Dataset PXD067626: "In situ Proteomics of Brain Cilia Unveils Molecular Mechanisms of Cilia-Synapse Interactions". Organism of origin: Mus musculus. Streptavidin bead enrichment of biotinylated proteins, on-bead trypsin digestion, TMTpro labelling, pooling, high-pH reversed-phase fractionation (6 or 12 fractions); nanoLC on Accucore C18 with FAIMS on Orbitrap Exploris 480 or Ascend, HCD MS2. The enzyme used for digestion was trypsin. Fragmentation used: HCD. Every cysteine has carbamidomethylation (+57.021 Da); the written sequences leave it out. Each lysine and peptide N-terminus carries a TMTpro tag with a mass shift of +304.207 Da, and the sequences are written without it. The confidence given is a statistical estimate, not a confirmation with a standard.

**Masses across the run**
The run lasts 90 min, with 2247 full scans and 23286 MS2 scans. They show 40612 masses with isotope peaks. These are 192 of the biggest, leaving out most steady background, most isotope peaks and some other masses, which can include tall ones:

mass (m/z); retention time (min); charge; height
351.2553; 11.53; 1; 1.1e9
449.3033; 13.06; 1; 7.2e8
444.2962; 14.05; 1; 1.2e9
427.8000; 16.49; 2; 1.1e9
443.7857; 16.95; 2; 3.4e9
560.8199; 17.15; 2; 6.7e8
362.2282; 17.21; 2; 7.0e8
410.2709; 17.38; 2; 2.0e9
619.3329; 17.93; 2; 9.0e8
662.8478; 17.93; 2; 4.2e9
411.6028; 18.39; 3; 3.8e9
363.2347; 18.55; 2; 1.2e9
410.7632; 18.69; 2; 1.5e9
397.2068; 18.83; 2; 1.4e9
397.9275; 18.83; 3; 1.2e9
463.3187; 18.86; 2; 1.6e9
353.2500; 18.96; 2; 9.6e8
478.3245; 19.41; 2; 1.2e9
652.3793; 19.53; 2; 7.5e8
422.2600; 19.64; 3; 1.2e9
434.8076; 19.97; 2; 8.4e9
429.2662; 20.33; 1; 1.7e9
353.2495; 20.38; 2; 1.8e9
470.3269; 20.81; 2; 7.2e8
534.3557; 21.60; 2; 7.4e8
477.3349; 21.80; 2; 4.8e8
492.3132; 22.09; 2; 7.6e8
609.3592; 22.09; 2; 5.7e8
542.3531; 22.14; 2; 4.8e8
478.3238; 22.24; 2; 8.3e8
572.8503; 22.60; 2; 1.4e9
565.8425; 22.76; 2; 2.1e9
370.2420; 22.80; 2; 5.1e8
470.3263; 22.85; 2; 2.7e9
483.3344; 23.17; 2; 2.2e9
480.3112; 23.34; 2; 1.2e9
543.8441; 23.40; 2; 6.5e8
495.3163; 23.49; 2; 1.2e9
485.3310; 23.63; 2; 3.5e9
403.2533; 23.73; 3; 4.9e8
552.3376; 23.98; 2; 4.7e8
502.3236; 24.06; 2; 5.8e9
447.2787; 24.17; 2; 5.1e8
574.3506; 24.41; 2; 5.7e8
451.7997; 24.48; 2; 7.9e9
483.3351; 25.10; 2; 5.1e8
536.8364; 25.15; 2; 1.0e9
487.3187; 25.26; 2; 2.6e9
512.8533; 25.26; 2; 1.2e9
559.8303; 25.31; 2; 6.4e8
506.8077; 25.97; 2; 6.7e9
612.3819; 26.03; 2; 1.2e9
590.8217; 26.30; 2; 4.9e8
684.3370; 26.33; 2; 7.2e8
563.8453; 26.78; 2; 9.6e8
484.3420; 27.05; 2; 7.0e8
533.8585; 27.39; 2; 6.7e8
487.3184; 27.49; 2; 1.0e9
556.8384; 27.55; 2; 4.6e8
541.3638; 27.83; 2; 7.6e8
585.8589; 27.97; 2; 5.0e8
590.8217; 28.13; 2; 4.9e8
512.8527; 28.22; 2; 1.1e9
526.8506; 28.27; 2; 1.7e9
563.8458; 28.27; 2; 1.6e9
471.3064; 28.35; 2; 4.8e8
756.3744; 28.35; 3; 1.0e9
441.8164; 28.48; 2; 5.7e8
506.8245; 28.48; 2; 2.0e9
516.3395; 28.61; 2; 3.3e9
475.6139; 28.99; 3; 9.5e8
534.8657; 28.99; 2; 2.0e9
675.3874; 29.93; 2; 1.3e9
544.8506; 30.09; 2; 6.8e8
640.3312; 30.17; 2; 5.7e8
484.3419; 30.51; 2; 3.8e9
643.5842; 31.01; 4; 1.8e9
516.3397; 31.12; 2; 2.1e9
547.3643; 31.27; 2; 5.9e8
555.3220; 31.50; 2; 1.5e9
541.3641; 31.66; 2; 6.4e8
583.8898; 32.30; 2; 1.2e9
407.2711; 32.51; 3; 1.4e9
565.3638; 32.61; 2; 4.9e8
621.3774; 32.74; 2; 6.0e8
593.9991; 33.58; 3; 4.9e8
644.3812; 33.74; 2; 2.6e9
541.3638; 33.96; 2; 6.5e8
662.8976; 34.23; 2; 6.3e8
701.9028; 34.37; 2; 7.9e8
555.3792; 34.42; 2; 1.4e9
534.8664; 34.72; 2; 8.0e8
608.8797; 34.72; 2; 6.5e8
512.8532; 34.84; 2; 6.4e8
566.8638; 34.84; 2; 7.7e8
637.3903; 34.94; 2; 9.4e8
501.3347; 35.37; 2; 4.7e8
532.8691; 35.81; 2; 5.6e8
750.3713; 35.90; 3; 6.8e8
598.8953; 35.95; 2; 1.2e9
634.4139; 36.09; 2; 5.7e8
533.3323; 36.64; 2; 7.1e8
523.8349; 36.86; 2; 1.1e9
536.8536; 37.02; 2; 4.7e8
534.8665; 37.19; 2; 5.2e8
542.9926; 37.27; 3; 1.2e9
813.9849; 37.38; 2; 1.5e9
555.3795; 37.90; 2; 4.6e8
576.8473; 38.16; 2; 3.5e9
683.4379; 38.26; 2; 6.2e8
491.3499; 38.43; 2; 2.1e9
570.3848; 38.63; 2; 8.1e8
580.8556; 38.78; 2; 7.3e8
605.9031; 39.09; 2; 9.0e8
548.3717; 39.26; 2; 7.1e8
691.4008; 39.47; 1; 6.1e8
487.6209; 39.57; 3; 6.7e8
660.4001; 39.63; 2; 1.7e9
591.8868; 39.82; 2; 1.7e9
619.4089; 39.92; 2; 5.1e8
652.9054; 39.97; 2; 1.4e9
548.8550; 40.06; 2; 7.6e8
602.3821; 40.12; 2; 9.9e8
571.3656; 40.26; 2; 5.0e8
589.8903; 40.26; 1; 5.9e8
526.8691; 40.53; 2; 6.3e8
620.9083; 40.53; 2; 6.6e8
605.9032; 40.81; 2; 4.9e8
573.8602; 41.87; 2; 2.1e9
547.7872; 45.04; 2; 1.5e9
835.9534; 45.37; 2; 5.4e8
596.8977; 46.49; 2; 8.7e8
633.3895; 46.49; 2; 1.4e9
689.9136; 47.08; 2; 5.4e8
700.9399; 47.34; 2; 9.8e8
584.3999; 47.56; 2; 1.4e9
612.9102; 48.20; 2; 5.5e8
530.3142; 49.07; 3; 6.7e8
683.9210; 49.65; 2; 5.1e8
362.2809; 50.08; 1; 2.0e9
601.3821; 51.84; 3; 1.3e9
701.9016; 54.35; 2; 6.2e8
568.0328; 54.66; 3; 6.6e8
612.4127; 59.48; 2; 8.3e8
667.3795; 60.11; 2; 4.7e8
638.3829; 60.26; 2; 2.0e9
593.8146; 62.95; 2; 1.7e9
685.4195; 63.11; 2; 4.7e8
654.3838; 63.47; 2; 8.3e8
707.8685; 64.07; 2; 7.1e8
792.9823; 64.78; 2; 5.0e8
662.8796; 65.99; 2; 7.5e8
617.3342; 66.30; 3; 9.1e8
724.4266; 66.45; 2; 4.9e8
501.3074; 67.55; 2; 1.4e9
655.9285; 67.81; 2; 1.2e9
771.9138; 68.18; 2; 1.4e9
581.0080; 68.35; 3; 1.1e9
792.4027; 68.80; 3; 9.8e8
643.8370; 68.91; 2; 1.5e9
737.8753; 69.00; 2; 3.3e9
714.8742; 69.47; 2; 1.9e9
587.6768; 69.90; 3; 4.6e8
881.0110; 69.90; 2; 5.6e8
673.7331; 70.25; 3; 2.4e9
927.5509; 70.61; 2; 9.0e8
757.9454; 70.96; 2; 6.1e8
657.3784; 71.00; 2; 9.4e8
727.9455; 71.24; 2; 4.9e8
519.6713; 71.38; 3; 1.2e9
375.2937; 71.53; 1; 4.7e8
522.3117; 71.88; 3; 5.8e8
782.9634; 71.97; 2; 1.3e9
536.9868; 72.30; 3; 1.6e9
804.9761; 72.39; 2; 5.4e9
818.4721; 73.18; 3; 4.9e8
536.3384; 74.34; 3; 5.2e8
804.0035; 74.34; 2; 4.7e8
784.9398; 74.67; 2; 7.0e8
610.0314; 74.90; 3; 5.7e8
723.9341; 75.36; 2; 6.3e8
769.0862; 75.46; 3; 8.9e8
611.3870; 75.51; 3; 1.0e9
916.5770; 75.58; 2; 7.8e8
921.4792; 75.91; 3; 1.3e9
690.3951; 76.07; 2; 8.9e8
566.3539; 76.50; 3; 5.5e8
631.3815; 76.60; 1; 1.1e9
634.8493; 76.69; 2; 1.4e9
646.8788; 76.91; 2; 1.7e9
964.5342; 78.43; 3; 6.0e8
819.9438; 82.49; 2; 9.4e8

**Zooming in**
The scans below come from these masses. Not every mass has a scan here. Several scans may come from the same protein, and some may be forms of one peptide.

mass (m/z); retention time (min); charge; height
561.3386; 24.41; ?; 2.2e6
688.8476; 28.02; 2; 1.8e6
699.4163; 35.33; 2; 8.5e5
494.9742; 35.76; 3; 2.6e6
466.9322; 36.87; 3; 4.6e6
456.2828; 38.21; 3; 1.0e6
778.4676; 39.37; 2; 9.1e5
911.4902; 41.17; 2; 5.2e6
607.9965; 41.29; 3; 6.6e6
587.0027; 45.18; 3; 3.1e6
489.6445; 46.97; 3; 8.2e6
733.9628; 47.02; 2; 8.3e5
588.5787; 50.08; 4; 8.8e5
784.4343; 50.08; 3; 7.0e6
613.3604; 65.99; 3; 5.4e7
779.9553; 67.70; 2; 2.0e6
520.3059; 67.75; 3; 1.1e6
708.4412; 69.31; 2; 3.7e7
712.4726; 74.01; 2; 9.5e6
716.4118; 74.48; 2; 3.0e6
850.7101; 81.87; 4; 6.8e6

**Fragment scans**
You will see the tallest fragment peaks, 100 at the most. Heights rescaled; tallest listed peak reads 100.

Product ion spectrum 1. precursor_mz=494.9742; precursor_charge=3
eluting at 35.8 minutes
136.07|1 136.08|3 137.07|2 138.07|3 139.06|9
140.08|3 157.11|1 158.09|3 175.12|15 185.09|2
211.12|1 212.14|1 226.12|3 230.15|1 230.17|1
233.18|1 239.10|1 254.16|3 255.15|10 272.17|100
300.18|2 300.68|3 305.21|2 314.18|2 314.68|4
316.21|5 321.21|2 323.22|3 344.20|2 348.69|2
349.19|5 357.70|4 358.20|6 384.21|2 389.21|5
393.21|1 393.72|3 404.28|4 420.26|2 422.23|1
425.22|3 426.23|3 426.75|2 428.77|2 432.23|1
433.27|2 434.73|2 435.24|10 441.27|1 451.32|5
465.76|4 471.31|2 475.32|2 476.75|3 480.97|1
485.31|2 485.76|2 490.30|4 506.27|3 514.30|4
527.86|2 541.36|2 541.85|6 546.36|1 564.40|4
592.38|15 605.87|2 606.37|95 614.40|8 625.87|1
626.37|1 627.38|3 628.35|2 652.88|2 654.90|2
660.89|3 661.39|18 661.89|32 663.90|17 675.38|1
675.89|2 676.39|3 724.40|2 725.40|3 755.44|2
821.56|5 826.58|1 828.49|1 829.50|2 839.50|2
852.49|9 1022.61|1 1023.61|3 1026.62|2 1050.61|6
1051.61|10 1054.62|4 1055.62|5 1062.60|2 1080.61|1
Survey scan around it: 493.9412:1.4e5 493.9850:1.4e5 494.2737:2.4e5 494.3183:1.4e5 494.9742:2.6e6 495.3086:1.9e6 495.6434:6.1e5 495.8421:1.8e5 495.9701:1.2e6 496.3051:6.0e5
Identified fragments:
| m/z | ion |
|---|---|
| 175.12 | y(1) |
| 272.17 | y(2) |
| 514.30 | y(4) |
| 627.38 | y(5) |
| 755.44 | y(6) |
| 852.49 | y(7) |
| 426.75 | y(7)^2 |
| 404.28 | b(1) |
| 475.32 | b(2) |
| 316.21 | b(3)^2 |
| 428.77 | b(5)^2 |
| 485.31 | b(6)^2 |
| 541.85 | b(7)^2 |
| 606.37 | b(8)^2 |
| 654.90 | b(9)^2 |
| 157.11 | y(1)-H2O |
| 158.09 | y(1)-NH3 |
| 254.16 | y(2)-H2O |
| 255.15 | y(2)-NH3 |
| 1062.60 | y(9)-NH3 |
| 614.40 | b(3)-NH3 |
| 839.50 | b(5)-NH3 |
| 420.26 | b(5)-NH3^2 |
| 226.12 | internal PQ |
| 305.21 | whole tag |
Candidate sequences:
1) VARPQILEPR: 0.99
Protein: Septin-4 (Septin4, P28661)

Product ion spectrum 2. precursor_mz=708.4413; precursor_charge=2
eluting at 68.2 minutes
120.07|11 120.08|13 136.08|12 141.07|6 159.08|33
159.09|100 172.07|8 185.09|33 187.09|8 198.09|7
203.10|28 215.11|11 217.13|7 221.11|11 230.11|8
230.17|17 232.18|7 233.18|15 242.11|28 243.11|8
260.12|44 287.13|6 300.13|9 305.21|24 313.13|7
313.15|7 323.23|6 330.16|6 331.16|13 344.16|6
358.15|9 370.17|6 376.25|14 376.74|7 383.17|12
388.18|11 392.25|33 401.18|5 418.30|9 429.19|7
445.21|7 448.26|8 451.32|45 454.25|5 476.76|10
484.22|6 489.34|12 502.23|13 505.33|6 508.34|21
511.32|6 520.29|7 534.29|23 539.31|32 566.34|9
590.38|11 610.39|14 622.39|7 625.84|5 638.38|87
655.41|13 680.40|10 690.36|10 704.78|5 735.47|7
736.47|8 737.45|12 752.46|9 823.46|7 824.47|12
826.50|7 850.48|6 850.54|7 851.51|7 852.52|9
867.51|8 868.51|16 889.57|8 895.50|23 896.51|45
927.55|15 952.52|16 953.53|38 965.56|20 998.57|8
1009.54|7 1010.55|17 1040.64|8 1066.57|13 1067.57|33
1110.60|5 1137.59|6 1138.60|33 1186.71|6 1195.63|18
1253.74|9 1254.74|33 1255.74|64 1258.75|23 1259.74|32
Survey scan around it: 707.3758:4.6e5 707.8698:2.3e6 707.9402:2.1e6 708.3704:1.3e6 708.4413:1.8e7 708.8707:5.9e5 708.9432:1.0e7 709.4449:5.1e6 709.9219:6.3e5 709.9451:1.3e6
Identified fragments:
| m/z | ion |
|---|---|
| 451.32 | y(1) |
| 566.34 | y(2) |
| 826.50 | y(4) |
| 927.55 | y(5) |
| 1040.64 | y(6) |
| 376.25 | b(1) |
| 489.34 | b(2) |
| 590.38 | b(3) |
| 737.45 | b(4) |
| 850.54 | b(5) |
| 965.56 | b(6) |
| 120.08 | imm(F) |
| 305.21 | whole tag |
Candidate sequences:
1) AITFLDK: 0.65
2) other: 0.35
Protein: DnaJ homolog subfamily C member 3 (Dnajc3, Q91YW3), if the peptide is right

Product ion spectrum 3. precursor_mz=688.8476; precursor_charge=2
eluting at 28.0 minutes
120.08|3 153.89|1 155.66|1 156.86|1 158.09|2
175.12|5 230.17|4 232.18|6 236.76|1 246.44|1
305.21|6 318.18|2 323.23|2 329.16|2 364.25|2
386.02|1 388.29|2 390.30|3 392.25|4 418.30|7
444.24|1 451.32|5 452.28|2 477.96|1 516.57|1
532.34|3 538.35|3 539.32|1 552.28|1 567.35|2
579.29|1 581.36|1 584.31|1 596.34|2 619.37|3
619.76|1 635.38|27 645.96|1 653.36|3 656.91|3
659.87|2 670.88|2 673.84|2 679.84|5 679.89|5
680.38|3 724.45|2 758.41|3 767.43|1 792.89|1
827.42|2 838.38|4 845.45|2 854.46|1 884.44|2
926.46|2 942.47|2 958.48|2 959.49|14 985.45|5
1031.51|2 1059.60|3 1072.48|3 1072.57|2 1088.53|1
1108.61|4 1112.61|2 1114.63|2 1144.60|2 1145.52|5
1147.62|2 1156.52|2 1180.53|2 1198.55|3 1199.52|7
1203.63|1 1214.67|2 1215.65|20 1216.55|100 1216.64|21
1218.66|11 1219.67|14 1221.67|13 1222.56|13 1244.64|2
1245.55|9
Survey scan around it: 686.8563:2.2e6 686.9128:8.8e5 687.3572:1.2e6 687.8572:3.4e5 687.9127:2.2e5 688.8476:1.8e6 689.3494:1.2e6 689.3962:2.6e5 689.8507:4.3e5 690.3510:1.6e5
Identified fragments:
| m/z | ion |
|---|---|
| 175.12 | y(1) |
| 838.38 | y(10) |
| 985.45 | y(11) |
| 392.25 | b(1) |
| 539.32 | b(2) |
| 596.34 | b(3) |
| 653.36 | b(4) |
| 827.42 | b(6) |
| 884.44 | b(7) |
| 1031.51 | b(8) |
| 1088.53 | b(9) |
| 158.09 | y(1)-NH3 |
| 329.16 | y(4)-NH3 |
| 364.25 | a(1) |
| 679.84 | precursor-H2O^2 |
| 120.08 | imm(F) |
| 305.21 | whole tag |
Candidate sequences:
1) SFGGSSGFGGGR: 0.90
Protein: Keratin, type II cytoskeletal 2 epidermal (Krt2, Q3TTY5) (or a close relative), a common contaminant

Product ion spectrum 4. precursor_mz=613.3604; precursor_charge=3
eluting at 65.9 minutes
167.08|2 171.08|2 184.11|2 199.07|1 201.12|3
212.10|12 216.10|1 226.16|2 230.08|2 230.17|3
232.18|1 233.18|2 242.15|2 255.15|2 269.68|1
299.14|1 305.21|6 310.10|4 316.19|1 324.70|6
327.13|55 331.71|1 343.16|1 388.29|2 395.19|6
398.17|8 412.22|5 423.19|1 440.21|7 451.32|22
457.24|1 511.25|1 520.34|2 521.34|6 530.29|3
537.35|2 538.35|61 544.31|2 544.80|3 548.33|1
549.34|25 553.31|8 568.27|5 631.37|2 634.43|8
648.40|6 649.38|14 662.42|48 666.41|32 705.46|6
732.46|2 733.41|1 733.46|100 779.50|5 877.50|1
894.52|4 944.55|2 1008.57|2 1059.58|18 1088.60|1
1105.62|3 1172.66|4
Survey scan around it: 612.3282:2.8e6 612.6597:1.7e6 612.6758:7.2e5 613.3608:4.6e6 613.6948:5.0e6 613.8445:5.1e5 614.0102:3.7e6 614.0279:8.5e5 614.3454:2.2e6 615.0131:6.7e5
Identified fragments:
| m/z | ion |
|---|---|
| 451.32 | y(1) |
| 226.16 | y(1)^2 |
| 538.35 | y(2) |
| 269.68 | y(2)^2 |
| 666.41 | y(3) |
| 779.50 | y(4) |
| 894.52 | y(5) |
| 1008.57 | y(6) |
| 1105.62 | y(7) |
| 553.31 | y(7)^2 |
| 549.34 | b(2) |
| 662.42 | b(3) |
| 733.46 | b(4) |
| 944.55 | b(6) |
| 1059.58 | b(7) |
| 1172.66 | b(8) |
| 520.34 | y(2)-H2O |
| 648.40 | y(3)-H2O |
| 649.38 | y(3)-NH3 |
| 324.70 | y(3)-H2O^2 |
| 877.50 | y(5)-NH3 |
| 1088.60 | y(7)-NH3 |
| 544.31 | y(7)-H2O^2 |
| 544.80 | y(7)-NH3^2 |
| 521.34 | a(2) |
| 634.43 | a(3) |
| 705.46 | a(4) |
| 184.11 | internal PN-CO |
| 212.10 | internal PN |
| 216.10 | internal QS |
| 230.08 | internal ND |
| 242.15 | internal LQ |
| 327.13 | internal PND |
| 343.16 | internal NDL |
| 398.17 | internal APND |
| 440.21 | internal PNDL |
| 568.27 | internal PNDLQ |
| 305.21 | whole tag |
Candidate sequences:
1) PFLAPNDLQSK: 0.99
Protein: Atlastin-1 (Atl1, Q8BH66)

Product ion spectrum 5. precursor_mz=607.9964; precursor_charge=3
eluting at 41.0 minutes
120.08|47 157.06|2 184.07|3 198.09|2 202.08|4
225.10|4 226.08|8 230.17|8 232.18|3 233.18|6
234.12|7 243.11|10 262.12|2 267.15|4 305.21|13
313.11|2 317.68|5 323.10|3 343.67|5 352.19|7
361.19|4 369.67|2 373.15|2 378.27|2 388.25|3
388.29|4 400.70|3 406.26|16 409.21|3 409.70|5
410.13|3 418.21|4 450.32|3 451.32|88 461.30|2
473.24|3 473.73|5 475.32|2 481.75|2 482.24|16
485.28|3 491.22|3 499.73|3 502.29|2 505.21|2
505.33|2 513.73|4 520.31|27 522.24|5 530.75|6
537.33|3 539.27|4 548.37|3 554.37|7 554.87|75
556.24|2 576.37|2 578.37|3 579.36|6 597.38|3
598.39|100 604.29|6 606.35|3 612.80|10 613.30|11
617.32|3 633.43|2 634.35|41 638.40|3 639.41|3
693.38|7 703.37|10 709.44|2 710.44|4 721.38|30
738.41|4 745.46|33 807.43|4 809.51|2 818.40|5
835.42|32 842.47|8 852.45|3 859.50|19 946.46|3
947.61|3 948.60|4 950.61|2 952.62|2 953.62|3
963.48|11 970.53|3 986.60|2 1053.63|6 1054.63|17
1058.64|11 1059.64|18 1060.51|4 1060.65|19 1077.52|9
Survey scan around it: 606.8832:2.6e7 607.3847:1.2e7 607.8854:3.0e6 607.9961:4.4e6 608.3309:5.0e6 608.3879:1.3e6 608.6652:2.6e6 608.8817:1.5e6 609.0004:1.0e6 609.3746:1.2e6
Identified fragments:
| m/z | ion |
|---|---|
| 451.32 | y(1) |
| 598.39 | y(2) |
| 745.46 | y(3) |
| 859.50 | y(4) |
| 406.26 | b(1) |
| 520.31 | b(2) |
| 634.35 | b(3) |
| 721.38 | b(4) |
| 835.42 | b(5) |
| 963.48 | b(6) |
| 1077.52 | b(7) |
| 842.47 | y(4)-NH3 |
| 970.53 | y(5)-NH3 |
| 502.29 | b(2)-H2O |
| 617.32 | b(3)-NH3 |
| 703.37 | b(4)-H2O |
| 818.40 | b(5)-NH3 |
| 946.46 | b(6)-NH3 |
| 1060.51 | b(7)-NH3 |
| 378.27 | a(1) |
| 606.35 | a(3) |
| 693.38 | a(4) |
| 807.43 | a(5) |
| 184.07 | internal NS-H2O |
| 202.08 | internal NS |
| 234.12 | internal NF-CO |
| 243.11 | internal NQ |
| 262.12 | internal NF |
| 120.08 | imm(F) |
| 305.21 | whole tag |
Candidate sequences:
1) TNNSNQNFFK: 0.99
Protein: General vesicular transport factor p115 (Uso1, Q9Z1Z0)

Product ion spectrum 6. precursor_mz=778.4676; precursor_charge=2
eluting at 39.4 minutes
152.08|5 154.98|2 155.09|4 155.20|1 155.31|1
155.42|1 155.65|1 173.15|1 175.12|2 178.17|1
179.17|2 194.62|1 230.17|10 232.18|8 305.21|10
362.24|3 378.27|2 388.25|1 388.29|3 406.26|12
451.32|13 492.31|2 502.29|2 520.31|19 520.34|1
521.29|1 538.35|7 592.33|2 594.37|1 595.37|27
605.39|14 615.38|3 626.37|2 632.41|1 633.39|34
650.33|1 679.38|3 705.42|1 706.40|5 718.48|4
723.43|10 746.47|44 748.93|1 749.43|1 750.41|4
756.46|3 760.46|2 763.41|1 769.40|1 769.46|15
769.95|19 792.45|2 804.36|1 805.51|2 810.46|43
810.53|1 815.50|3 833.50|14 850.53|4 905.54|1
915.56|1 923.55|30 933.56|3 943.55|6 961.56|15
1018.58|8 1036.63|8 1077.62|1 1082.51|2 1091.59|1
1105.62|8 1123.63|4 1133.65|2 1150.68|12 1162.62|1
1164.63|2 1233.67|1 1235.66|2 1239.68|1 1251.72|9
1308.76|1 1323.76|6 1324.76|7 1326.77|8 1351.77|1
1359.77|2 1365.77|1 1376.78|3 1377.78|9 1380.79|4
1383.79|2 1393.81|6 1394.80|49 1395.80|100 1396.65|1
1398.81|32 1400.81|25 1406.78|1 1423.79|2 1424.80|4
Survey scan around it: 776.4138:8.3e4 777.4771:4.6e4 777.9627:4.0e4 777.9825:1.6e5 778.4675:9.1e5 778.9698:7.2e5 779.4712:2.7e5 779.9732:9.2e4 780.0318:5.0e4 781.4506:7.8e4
Identified fragments:
| m/z | ion |
|---|---|
| 451.32 | y(1) |
| 538.35 | y(2) |
| 595.37 | y(3) |
| 723.43 | y(4) |
| 810.46 | y(5) |
| 923.55 | y(6) |
| 1036.63 | y(7) |
| 1150.68 | y(8) |
| 406.26 | b(1) |
| 520.31 | b(2) |
| 633.39 | b(3) |
| 746.47 | b(4) |
| 833.50 | b(5) |
| 961.56 | b(6) |
| 1018.58 | b(7) |
| 1105.62 | b(8) |
| 520.34 | y(2)-H2O |
| 705.42 | y(4)-H2O |
| 706.40 | y(4)-NH3 |
| 792.45 | y(5)-H2O |
| 905.54 | y(6)-H2O |
| 1133.65 | y(8)-NH3 |
| 502.29 | b(2)-H2O |
| 615.38 | b(3)-H2O |
| 815.50 | b(5)-H2O |
| 943.55 | b(6)-H2O |
| 378.27 | a(1) |
| 492.31 | a(2) |
| 605.39 | a(3) |
| 718.48 | a(4) |
| 805.51 | a(5) |
| 933.56 | a(6) |
| 1077.62 | a(8) |
| 769.46 | precursor-H2O^2 |
| 769.95 | precursor-NH3^2 |
| 305.21 | whole tag |
Candidate sequences:
1) TNILSQGSK: 0.99
Protein: General vesicular transport factor p115 (Uso1, Q9Z1Z0)

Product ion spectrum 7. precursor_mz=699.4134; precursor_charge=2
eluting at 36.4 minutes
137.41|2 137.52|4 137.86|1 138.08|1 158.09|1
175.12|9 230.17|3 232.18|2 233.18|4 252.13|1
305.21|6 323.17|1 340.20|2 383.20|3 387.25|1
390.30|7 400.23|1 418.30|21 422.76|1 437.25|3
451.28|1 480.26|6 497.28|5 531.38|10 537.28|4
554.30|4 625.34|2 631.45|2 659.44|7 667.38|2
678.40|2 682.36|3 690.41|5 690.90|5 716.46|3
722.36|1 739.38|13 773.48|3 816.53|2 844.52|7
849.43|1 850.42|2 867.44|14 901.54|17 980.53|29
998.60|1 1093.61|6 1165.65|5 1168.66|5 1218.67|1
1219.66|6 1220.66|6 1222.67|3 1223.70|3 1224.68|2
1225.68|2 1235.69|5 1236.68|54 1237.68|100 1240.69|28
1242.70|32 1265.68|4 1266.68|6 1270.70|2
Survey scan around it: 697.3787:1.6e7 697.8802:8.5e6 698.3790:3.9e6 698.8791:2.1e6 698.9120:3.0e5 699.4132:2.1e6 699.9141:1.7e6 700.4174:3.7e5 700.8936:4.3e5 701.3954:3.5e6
Identified fragments:
| m/z | ion |
|---|---|
| 175.12 | y(1) |
| 400.23 | y(4) |
| 497.28 | y(5) |
| 554.30 | y(6) |
| 625.34 | y(7) |
| 682.36 | y(8) |
| 739.38 | y(9) |
| 867.44 | y(10) |
| 980.53 | y(11) |
| 418.30 | b(1) |
| 531.38 | b(2) |
| 659.44 | b(3) |
| 716.46 | b(4) |
| 773.48 | b(5) |
| 844.52 | b(6) |
| 901.54 | b(7) |
| 998.60 | b(8) |
| 1223.70 | b(11) |
| 158.09 | y(1)-NH3 |
| 383.20 | y(4)-NH3 |
| 480.26 | y(5)-NH3 |
| 537.28 | y(6)-NH3 |
| 722.36 | y(9)-NH3 |
| 850.42 | y(10)-NH3 |
| 390.30 | a(1) |
| 631.45 | a(3) |
| 816.53 | a(6) |
| 690.41 | precursor-H2O^2 |
| 690.90 | precursor-NH3^2 |
| 252.13 | internal GPP |
| 323.17 | internal AGPP |
| 305.21 | whole tag |
Candidate sequences:
1) LLQGGAGPPGAR: 0.99
Protein: ubiquitinyl hydrolase 1 (Usp35, M0QWN7)

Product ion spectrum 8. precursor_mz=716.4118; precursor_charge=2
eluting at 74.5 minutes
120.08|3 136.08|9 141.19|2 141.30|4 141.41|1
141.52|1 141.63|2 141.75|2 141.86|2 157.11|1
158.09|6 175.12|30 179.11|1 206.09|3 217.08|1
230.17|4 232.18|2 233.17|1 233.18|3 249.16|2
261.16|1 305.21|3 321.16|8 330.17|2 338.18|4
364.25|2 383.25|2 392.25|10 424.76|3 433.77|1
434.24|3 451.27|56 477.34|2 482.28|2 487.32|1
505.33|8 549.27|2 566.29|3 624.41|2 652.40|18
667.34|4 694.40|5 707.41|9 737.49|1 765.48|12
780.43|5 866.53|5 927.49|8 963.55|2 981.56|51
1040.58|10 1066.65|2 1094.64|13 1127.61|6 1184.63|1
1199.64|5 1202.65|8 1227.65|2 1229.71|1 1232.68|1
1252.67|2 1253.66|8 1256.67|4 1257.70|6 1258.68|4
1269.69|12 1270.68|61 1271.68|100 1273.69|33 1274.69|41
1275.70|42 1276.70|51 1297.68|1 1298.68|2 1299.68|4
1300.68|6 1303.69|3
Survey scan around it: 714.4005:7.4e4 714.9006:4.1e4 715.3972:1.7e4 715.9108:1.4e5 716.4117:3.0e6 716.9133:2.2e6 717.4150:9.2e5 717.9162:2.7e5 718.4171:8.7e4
Identified fragments:
| m/z | ion |
|---|---|
| 175.12 | y(1) |
| 338.18 | y(2) |
| 451.27 | y(3) |
| 566.29 | y(4) |
| 667.34 | y(5) |
| 780.43 | y(6) |
| 927.49 | y(7) |
| 1040.58 | y(8) |
| 392.25 | b(1) |
| 505.33 | b(2) |
| 652.40 | b(3) |
| 765.48 | b(4) |
| 866.53 | b(5) |
| 981.56 | b(6) |
| 1094.64 | b(7) |
| 1257.70 | b(8) |
| 157.11 | y(1)-H2O |
| 158.09 | y(1)-NH3 |
| 321.16 | y(2)-NH3 |
| 434.24 | y(3)-NH3 |
| 549.27 | y(4)-NH3 |
| 487.32 | b(2)-H2O |
| 963.55 | b(6)-H2O |
| 364.25 | a(1) |
| 477.34 | a(2) |
| 624.41 | a(3) |
| 737.49 | a(4) |
| 1066.65 | a(7) |
| 1229.71 | a(8) |
| 707.41 | precursor-H2O^2 |
| 330.17 | internal LTD |
| 120.08 | imm(F) |
| 136.08 | imm(Y) |
| 305.21 | whole tag |
Candidate sequences:
1) SLFLTDLYR: 0.99
Protein: Septin-4 (Septin4, P28661)

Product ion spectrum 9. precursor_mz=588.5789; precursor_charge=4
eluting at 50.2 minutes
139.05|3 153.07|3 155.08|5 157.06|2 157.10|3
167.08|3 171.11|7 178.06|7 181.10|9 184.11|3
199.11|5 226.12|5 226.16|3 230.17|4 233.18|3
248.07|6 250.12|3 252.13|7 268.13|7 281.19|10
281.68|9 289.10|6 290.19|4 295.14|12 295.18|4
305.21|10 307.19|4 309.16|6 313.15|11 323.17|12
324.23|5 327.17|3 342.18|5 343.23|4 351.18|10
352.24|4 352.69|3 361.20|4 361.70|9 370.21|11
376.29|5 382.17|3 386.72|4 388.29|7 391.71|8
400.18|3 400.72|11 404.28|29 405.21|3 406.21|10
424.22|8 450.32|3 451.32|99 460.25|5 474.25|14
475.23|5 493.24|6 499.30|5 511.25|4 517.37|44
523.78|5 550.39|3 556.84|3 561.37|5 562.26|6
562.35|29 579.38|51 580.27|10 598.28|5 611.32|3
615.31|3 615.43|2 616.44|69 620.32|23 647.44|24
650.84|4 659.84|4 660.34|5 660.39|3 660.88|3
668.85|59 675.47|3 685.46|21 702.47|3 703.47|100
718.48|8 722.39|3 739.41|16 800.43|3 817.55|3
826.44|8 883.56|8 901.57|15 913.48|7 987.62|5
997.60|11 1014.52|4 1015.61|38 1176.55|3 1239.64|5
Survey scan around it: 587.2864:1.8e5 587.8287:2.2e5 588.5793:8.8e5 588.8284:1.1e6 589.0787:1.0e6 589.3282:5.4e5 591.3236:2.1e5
Identified fragments:
| m/z | ion |
|---|---|
| 451.32 | y(1) |
| 226.16 | y(1)^2 |
| 579.38 | y(2) |
| 290.19 | y(2)^2 |
| 739.41 | y(3) |
| 370.21 | y(3)^2 |
| 826.44 | y(4) |
| 913.48 | y(5) |
| 1014.52 | y(6) |
| 1239.64 | y(9) |
| 620.32 | y(9)^2 |
| 668.85 | y(10)^2 |
| 404.28 | b(1) |
| 517.37 | b(2) |
| 616.44 | b(3) |
| 703.47 | b(4) |
| 901.57 | b(6) |
| 1015.61 | b(7) |
| 561.37 | y(2)-H2O |
| 562.35 | y(2)-NH3 |
| 281.68 | y(2)-NH3^2 |
| 722.39 | y(3)-NH3 |
| 361.70 | y(3)-NH3^2 |
| 405.21 | y(4)-NH3^2 |
| 611.32 | y(9)-H2O^2 |
| 659.84 | y(10)-H2O^2 |
| 660.34 | y(10)-NH3^2 |
| 685.46 | b(4)-H2O |
| 883.56 | b(6)-H2O |
| 997.60 | b(7)-H2O |
| 376.29 | a(1) |
| 675.47 | a(4) |
| 987.62 | a(7) |
| 155.08 | internal PG |
| 171.11 | internal PT-CO |
| 181.10 | internal PT-H2O |
| 199.11 | internal PT |
| 226.12 | internal PGA |
| 248.07 | internal SC |
| 252.13 | internal PPG |
| 289.10 | internal CQ |
| 295.14 | internal PTN-H2O |
| 309.16 | internal NPP |
| 313.15 | internal PTN |
| 323.17 | internal PPGA |
| 327.17 | internal PGAT |
| 400.18 | internal SPTN |
| 424.22 | internal PPGAT |
| 511.25 | internal PPGATS |
| 305.21 | whole tag |
Candidate sequences:
1) VLVSPTNPPGATSSCQK: 0.99
Protein: General vesicular transport factor p115 (Uso1, Q9Z1Z0)

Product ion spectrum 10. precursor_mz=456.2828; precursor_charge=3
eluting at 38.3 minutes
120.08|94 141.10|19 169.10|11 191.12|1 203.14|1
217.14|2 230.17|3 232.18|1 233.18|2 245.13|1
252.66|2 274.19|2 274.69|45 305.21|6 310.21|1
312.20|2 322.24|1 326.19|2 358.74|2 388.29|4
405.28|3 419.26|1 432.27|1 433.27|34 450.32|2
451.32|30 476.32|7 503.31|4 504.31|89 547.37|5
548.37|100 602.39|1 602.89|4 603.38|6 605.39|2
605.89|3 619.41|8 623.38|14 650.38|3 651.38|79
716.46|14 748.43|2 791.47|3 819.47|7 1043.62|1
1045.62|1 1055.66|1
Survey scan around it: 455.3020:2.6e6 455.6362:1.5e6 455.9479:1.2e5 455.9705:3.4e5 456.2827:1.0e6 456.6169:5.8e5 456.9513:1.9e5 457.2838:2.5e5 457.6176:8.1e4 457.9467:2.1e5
Identified fragments:
| m/z | ion |
|---|---|
| 451.32 | y(1) |
| 548.37 | y(2) |
| 274.69 | y(2)^2 |
| 619.41 | y(3) |
| 310.21 | y(3)^2 |
| 716.46 | y(4) |
| 358.74 | y(4)^2 |
| 432.27 | y(5)^2 |
| 312.20 | y(6)^3 |
| 433.27 | b(1) |
| 504.31 | b(2) |
| 651.38 | b(3) |
| 748.43 | b(4) |
| 819.47 | b(5) |
| 602.39 | y(3)-NH3 |
| 405.28 | a(1) |
| 476.32 | a(2) |
| 623.38 | a(3) |
| 791.47 | a(5) |
| 141.10 | internal PA-CO |
| 169.10 | internal PA |
| 245.13 | internal FP |
| 120.08 | imm(F) |
| 305.21 | whole tag |
Candidate sequences:
1) QAFPAPK: 0.99
Protein: Atlastin-1 (Atl1, Q8BH66)

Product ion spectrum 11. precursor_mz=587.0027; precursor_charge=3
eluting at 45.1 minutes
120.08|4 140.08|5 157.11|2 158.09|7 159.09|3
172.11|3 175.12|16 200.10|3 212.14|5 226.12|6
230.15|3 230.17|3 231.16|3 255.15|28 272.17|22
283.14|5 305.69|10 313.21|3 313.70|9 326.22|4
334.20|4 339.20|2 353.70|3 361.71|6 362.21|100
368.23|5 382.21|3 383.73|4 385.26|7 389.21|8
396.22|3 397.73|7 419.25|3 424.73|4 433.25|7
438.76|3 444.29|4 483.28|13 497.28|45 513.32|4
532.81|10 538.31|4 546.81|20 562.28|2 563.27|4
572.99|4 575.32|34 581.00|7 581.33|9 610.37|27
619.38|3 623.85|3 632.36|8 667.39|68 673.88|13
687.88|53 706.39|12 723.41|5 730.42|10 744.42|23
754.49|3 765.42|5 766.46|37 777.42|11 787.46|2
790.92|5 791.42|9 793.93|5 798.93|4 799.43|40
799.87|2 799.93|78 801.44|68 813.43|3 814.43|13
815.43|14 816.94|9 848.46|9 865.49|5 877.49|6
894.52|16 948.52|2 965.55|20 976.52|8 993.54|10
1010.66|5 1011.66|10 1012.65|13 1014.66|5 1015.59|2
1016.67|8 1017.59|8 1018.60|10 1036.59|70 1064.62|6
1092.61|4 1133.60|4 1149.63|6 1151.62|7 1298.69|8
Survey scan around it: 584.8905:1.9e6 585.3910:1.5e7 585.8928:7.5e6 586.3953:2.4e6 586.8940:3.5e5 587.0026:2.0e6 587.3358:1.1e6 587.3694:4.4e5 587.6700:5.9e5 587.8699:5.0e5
Identified fragments:
| m/z | ion |
|---|---|
| 175.12 | y(1) |
| 272.17 | y(2) |
| 385.26 | y(3) |
| 513.32 | y(4) |
| 610.37 | y(5) |
| 305.69 | y(5)^2 |
| 667.39 | y(6) |
| 334.20 | y(6)^2 |
| 766.46 | y(7) |
| 383.73 | y(7)^2 |
| 894.52 | y(8) |
| 965.55 | y(9) |
| 483.28 | y(9)^2 |
| 1036.59 | y(10) |
| 1151.62 | y(11) |
| 1298.69 | y(12) |
| 231.16 | b(1)^2 |
| 723.41 | b(3) |
| 362.21 | b(3)^2 |
| 397.73 | b(4)^2 |
| 865.49 | b(5) |
| 433.25 | b(5)^2 |
| 993.54 | b(6) |
| 497.28 | b(6)^2 |
| 1092.61 | b(7) |
| 546.81 | b(7)^2 |
| 1149.63 | b(8) |
| 575.32 | b(8)^2 |
| 623.85 | b(9)^2 |
| 687.88 | b(10)^2 |
| 744.42 | b(11)^2 |
| 157.11 | y(1)-H2O |
| 158.09 | y(1)-NH3 |
| 255.15 | y(2)-NH3 |
| 368.23 | y(3)-NH3 |
| 877.49 | y(8)-NH3 |
| 948.52 | y(9)-NH3 |
| 1133.60 | y(11)-H2O |
| 706.39 | b(3)-NH3 |
| 353.70 | b(3)-NH3^2 |
| 777.42 | b(4)-NH3 |
| 389.21 | b(4)-NH3^2 |
| 848.46 | b(5)-NH3 |
| 424.73 | b(5)-NH3^2 |
| 976.52 | b(6)-NH3 |
| 1064.62 | a(7) |
| 581.00 | precursor-H2O^3 |
| 581.33 | precursor-NH3^3 |
| 172.11 | internal AQ-CO |
| 200.10 | internal AQ |
| 226.12 | internal PQ |
| 283.14 | internal GPQ |
| 339.20 | internal PQI |
| 382.21 | internal QVGP |
| 396.22 | internal GPQI |
| 120.08 | imm(F) |
Candidate sequences:
1) RFDAAQVGPQIPR: 0.99
Protein: F-box/LRR-repeat protein 15 (Fbxl15, Q91W61)

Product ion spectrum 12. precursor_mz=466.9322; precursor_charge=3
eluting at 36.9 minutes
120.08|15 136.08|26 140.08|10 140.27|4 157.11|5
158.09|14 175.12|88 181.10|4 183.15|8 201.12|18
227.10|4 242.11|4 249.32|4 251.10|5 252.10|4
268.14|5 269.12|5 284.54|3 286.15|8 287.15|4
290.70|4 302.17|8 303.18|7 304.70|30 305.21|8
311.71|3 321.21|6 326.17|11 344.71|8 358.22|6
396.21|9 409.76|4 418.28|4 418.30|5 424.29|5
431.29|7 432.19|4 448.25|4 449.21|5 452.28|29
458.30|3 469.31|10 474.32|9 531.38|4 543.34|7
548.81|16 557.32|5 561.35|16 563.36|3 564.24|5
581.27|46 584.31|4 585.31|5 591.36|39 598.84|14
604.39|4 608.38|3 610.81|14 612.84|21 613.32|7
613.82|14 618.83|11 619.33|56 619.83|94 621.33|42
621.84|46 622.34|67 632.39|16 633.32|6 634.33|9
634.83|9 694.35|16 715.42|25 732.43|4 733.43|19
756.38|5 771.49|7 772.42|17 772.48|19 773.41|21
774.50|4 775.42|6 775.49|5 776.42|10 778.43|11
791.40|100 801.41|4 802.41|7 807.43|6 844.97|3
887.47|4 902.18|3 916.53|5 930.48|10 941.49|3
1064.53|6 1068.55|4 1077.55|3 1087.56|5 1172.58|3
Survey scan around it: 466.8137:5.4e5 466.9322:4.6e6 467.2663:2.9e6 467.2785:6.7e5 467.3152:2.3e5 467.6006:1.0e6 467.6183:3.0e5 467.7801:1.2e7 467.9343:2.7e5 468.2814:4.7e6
Identified fragments:
| m/z | ion |
|---|---|
| 175.12 | y(1) |
| 303.18 | y(2) |
| 581.27 | y(4) |
| 694.35 | y(5) |
| 791.40 | y(6) |
| 396.21 | y(6)^2 |
| 452.28 | b(1) |
| 608.38 | b(2) |
| 304.70 | b(2)^2 |
| 409.76 | b(4)^2 |
| 548.81 | b(6)^2 |
| 612.84 | b(7)^2 |
| 157.11 | y(1)-H2O |
| 158.09 | y(1)-NH3 |
| 286.15 | y(2)-NH3 |
| 449.21 | y(3)-NH3 |
| 564.24 | y(4)-NH3 |
| 930.48 | y(7)-NH3 |
| 591.36 | b(2)-NH3 |
| 344.71 | b(3)-NH3^2 |
| 916.53 | b(5)-NH3 |
| 424.29 | a(1) |
| 326.17 | internal PLD |
| 120.08 | imm(F) |
| 136.08 | imm(Y) |
| 305.21 | whole tag |
Candidate sequences:
1) FRPLDYQR: 0.98
Protein: Thiamine-triphosphatase (Thtpa, Q8JZL3)

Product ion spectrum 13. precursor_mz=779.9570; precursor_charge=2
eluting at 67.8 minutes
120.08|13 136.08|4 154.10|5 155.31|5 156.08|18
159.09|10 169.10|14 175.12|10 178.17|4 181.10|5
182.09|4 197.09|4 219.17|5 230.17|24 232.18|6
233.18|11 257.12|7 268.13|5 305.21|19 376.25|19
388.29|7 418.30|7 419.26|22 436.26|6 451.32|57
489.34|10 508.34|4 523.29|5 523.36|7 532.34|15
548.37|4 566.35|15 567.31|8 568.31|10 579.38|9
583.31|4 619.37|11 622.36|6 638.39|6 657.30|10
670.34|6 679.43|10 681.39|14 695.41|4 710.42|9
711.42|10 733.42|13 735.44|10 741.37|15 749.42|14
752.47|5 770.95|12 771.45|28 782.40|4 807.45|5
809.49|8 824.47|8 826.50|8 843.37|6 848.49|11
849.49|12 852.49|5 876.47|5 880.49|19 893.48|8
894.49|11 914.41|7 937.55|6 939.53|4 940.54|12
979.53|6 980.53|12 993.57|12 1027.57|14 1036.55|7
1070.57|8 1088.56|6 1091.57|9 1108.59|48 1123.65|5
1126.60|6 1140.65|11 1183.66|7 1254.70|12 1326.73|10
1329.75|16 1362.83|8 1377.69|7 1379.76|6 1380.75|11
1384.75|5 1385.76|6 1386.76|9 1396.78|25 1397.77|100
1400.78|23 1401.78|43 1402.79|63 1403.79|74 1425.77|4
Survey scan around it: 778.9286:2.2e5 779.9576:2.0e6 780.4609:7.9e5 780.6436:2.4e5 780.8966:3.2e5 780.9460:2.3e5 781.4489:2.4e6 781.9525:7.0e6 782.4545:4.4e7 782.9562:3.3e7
Identified fragments:
| m/z | ion |
|---|---|
| 451.32 | y(1) |
| 566.35 | y(2) |
| 679.43 | y(3) |
| 826.50 | y(4) |
| 940.54 | y(5) |
| 1027.57 | y(6) |
| 1140.65 | y(7) |
| 419.26 | b(1) |
| 532.34 | b(2) |
| 619.37 | b(3) |
| 733.42 | b(4) |
| 880.49 | b(5) |
| 993.57 | b(6) |
| 1108.59 | b(7) |
| 1091.57 | b(7)-NH3 |
| 852.49 | a(5) |
| 770.95 | precursor-H2O^2 |
| 771.45 | precursor-NH3^2 |
| 120.08 | imm(F) |
| 305.21 | whole tag |
Candidate sequences:
1) NLSNFLDK: 0.99
Protein: Clathrin coat assembly protein AP180 (Snap91, Q61548) (or a close relative)

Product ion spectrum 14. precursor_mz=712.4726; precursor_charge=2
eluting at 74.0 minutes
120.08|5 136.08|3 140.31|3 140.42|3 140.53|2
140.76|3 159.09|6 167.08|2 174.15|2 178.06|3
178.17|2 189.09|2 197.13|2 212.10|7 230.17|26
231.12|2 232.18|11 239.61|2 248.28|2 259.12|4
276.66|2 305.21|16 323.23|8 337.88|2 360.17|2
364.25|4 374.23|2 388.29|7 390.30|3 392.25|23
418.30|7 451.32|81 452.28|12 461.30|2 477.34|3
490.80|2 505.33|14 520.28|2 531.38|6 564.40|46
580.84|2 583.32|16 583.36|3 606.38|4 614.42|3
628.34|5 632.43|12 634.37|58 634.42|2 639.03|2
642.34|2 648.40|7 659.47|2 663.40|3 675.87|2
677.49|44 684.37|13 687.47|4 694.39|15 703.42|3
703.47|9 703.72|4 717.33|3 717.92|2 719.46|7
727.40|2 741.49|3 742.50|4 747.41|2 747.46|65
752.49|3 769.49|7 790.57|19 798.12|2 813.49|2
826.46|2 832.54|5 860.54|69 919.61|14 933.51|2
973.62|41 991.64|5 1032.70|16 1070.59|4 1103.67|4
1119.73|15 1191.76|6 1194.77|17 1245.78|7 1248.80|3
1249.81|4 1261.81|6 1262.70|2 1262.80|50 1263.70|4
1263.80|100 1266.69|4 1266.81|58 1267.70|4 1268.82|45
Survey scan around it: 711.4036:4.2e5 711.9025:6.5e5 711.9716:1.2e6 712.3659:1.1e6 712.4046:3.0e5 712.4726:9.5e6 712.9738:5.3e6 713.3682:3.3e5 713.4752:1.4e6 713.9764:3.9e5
Identified fragments:
| m/z | ion |
|---|---|
| 451.32 | y(1) |
| 564.40 | y(2) |
| 677.49 | y(3) |
| 790.57 | y(4) |
| 919.61 | y(5) |
| 1032.70 | y(6) |
| 392.25 | b(1) |
| 505.33 | b(2) |
| 634.37 | b(3) |
| 747.46 | b(4) |
| 860.54 | b(5) |
| 973.62 | b(6) |
| 659.47 | y(3)-H2O |
| 364.25 | a(1) |
| 477.34 | a(2) |
| 606.38 | a(3) |
| 719.46 | a(4) |
| 832.54 | a(5) |
| 703.47 | precursor-H2O^2 |
| 305.21 | whole tag |
Candidate sequences:
1) SLEILLK: 0.98
Protein: TBC1 domain family member 7 (Tbc1d7, Q9D0K0)

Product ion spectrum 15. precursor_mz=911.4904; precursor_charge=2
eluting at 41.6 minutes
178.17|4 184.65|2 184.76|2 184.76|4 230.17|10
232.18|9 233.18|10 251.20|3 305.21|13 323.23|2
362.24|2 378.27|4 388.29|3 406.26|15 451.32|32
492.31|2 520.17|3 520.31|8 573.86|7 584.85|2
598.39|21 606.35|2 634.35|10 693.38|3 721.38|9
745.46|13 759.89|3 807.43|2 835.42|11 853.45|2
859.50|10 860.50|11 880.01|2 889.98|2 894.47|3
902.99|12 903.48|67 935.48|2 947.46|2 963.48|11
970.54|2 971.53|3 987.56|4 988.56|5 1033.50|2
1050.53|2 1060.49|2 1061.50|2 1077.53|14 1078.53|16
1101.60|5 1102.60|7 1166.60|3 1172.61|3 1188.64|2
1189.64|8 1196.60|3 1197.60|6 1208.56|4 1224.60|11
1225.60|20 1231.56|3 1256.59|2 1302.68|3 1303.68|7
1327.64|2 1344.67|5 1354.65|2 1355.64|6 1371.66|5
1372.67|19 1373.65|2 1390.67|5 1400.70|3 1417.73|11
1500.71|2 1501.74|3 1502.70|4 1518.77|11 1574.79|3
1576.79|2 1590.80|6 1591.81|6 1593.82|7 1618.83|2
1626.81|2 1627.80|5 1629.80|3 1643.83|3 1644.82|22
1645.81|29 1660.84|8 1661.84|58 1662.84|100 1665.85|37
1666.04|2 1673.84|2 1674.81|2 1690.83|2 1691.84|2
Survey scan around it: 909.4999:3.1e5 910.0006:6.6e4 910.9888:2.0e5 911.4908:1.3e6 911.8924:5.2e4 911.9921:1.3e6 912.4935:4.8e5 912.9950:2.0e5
The same neutral mass as scan 5, at another charge. Shared peaks include scan 5's b(4), b(5), b(6), b(7), y(1), y(2), y(3) and y(4).
Identified fragments:
| m/z | ion |
|---|---|
| 451.32 | y(1) |
| 598.39 | y(2) |
| 745.46 | y(3) |
| 859.50 | y(4) |
| 987.56 | y(5) |
| 1101.60 | y(6) |
| 1188.64 | y(7) |
| 1302.68 | y(8) |
| 406.26 | b(1) |
| 520.31 | b(2) |
| 634.35 | b(3) |
| 721.38 | b(4) |
| 835.42 | b(5) |
| 963.48 | b(6) |
| 1077.53 | b(7) |
| 1224.60 | b(8) |
| 1371.66 | b(9) |
| 970.54 | y(5)-NH3 |
| 1060.49 | b(7)-NH3 |
| 1354.65 | b(9)-NH3 |
| 378.27 | a(1) |
| 492.31 | a(2) |
| 606.35 | a(3) |
| 693.38 | a(4) |
| 807.43 | a(5) |
| 935.48 | a(6) |
| 1196.60 | a(8) |
| 902.99 | precursor-NH3^2 |
| 305.21 | whole tag |
| 988.56 | y(5) iso1 |
| 1061.50 | b(7)-NH3 iso1 |
| 1078.53 | b(7) iso1 |
Candidate sequences:
1) TNNSNQNFFK: 0.99
Protein: General vesicular transport factor p115 (Uso1, Q9Z1Z0)

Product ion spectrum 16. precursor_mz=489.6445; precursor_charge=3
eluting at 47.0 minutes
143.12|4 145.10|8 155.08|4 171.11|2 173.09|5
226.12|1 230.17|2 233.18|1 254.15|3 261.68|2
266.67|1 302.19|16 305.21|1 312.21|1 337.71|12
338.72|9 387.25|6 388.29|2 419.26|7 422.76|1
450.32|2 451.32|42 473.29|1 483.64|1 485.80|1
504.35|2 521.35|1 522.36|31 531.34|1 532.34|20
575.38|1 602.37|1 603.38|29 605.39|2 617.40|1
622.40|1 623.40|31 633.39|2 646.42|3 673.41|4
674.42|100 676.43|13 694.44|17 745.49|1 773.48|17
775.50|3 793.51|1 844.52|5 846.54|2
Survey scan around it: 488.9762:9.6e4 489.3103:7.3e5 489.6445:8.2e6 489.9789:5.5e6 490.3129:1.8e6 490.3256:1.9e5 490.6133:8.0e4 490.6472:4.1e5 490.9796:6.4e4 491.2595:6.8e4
Identified fragments:
| m/z | ion |
|---|---|
| 451.32 | y(1) |
| 522.36 | y(2) |
| 261.68 | y(2)^2 |
| 623.40 | y(3) |
| 312.21 | y(3)^2 |
| 694.44 | y(4) |
| 793.51 | y(5) |
| 419.26 | b(1) |
| 532.34 | b(2) |
| 603.38 | b(3) |
| 674.42 | b(4) |
| 773.48 | b(5) |
| 844.52 | b(6) |
| 605.39 | y(3)-H2O |
| 676.43 | y(4)-H2O |
| 338.72 | y(4)-H2O^2 |
| 775.50 | y(5)-H2O |
| 846.54 | y(6)-H2O |
| 504.35 | a(2) |
| 575.38 | a(3) |
| 646.42 | a(4) |
| 745.49 | a(5) |
| 483.64 | precursor-H2O^3 |
| 143.12 | internal AV-CO |
| 145.10 | internal AT-CO |
| 155.08 | internal AT-H2O |
| 171.11 | internal AV |
| 173.09 | internal AT |
| 305.21 | whole tag |
Candidate sequences:
1) NLAAVATAK: 0.99
Protein: Atlastin-1 (Atl1, Q8BH66)

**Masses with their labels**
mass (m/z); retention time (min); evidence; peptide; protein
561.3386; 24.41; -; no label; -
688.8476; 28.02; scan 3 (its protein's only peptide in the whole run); SFGGSSGFGGGR; Krt2 (or a close relative), a contaminant (rests on one peptide)
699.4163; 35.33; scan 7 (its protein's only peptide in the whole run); LLQGGAGPPGAR; Usp35 (rests on one peptide)
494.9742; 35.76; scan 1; VARPQILEPR; Septin4
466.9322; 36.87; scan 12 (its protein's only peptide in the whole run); FRPLDYQR; Thtpa (rests on one peptide)
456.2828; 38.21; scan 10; QAFPAPK; Atl1
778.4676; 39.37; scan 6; TNILSQGSK; Uso1
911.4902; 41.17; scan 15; TNNSNQNFFK; Uso1
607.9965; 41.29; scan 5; TNNSNQNFFK; Uso1
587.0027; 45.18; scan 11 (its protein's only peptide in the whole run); RFDAAQVGPQIPR; Fbxl15 (rests on one peptide)
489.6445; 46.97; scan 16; NLAAVATAK; Atl1
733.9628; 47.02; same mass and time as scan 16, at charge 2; NLAAVATAK; Atl1
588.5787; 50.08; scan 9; VLVSPTNPPGATSSCQK; Uso1
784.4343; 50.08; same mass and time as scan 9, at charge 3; VLVSPTNPPGATSSCQK; Uso1
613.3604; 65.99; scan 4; PFLAPNDLQSK; Atl1
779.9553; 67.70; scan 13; NLSNFLDK; Snap91 (or a close relative)
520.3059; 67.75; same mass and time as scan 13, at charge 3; NLSNFLDK; Snap91 (or a close relative)
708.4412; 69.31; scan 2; AITFLDK (uncertain); Dnajc3, if the peptide is right
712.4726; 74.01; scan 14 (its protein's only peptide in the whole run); SLEILLK; Tbc1d7 (rests on one peptide)
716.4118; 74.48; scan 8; SLFLTDLYR; Septin4
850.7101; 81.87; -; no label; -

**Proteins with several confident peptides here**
- Scans 1 and 8: 2 peptides of Septin-4 (Septin4, P28661). These scans cover residues 56-65 and 163-171 of its 478 residues.
- Scans 4, 10 and 16: 3 peptides of Atlastin-1 (Atl1, Q8BH66). These scans cover residues 356-364, 380-390 and 540-546 of its 558 residues.
- Scans 5, 6, 9 and 15: 3 peptides of General vesicular transport factor p115 (Uso1, Q9Z1Z0). These scans cover residues 242-251, 289-305 and 479-487 of its 959 residues.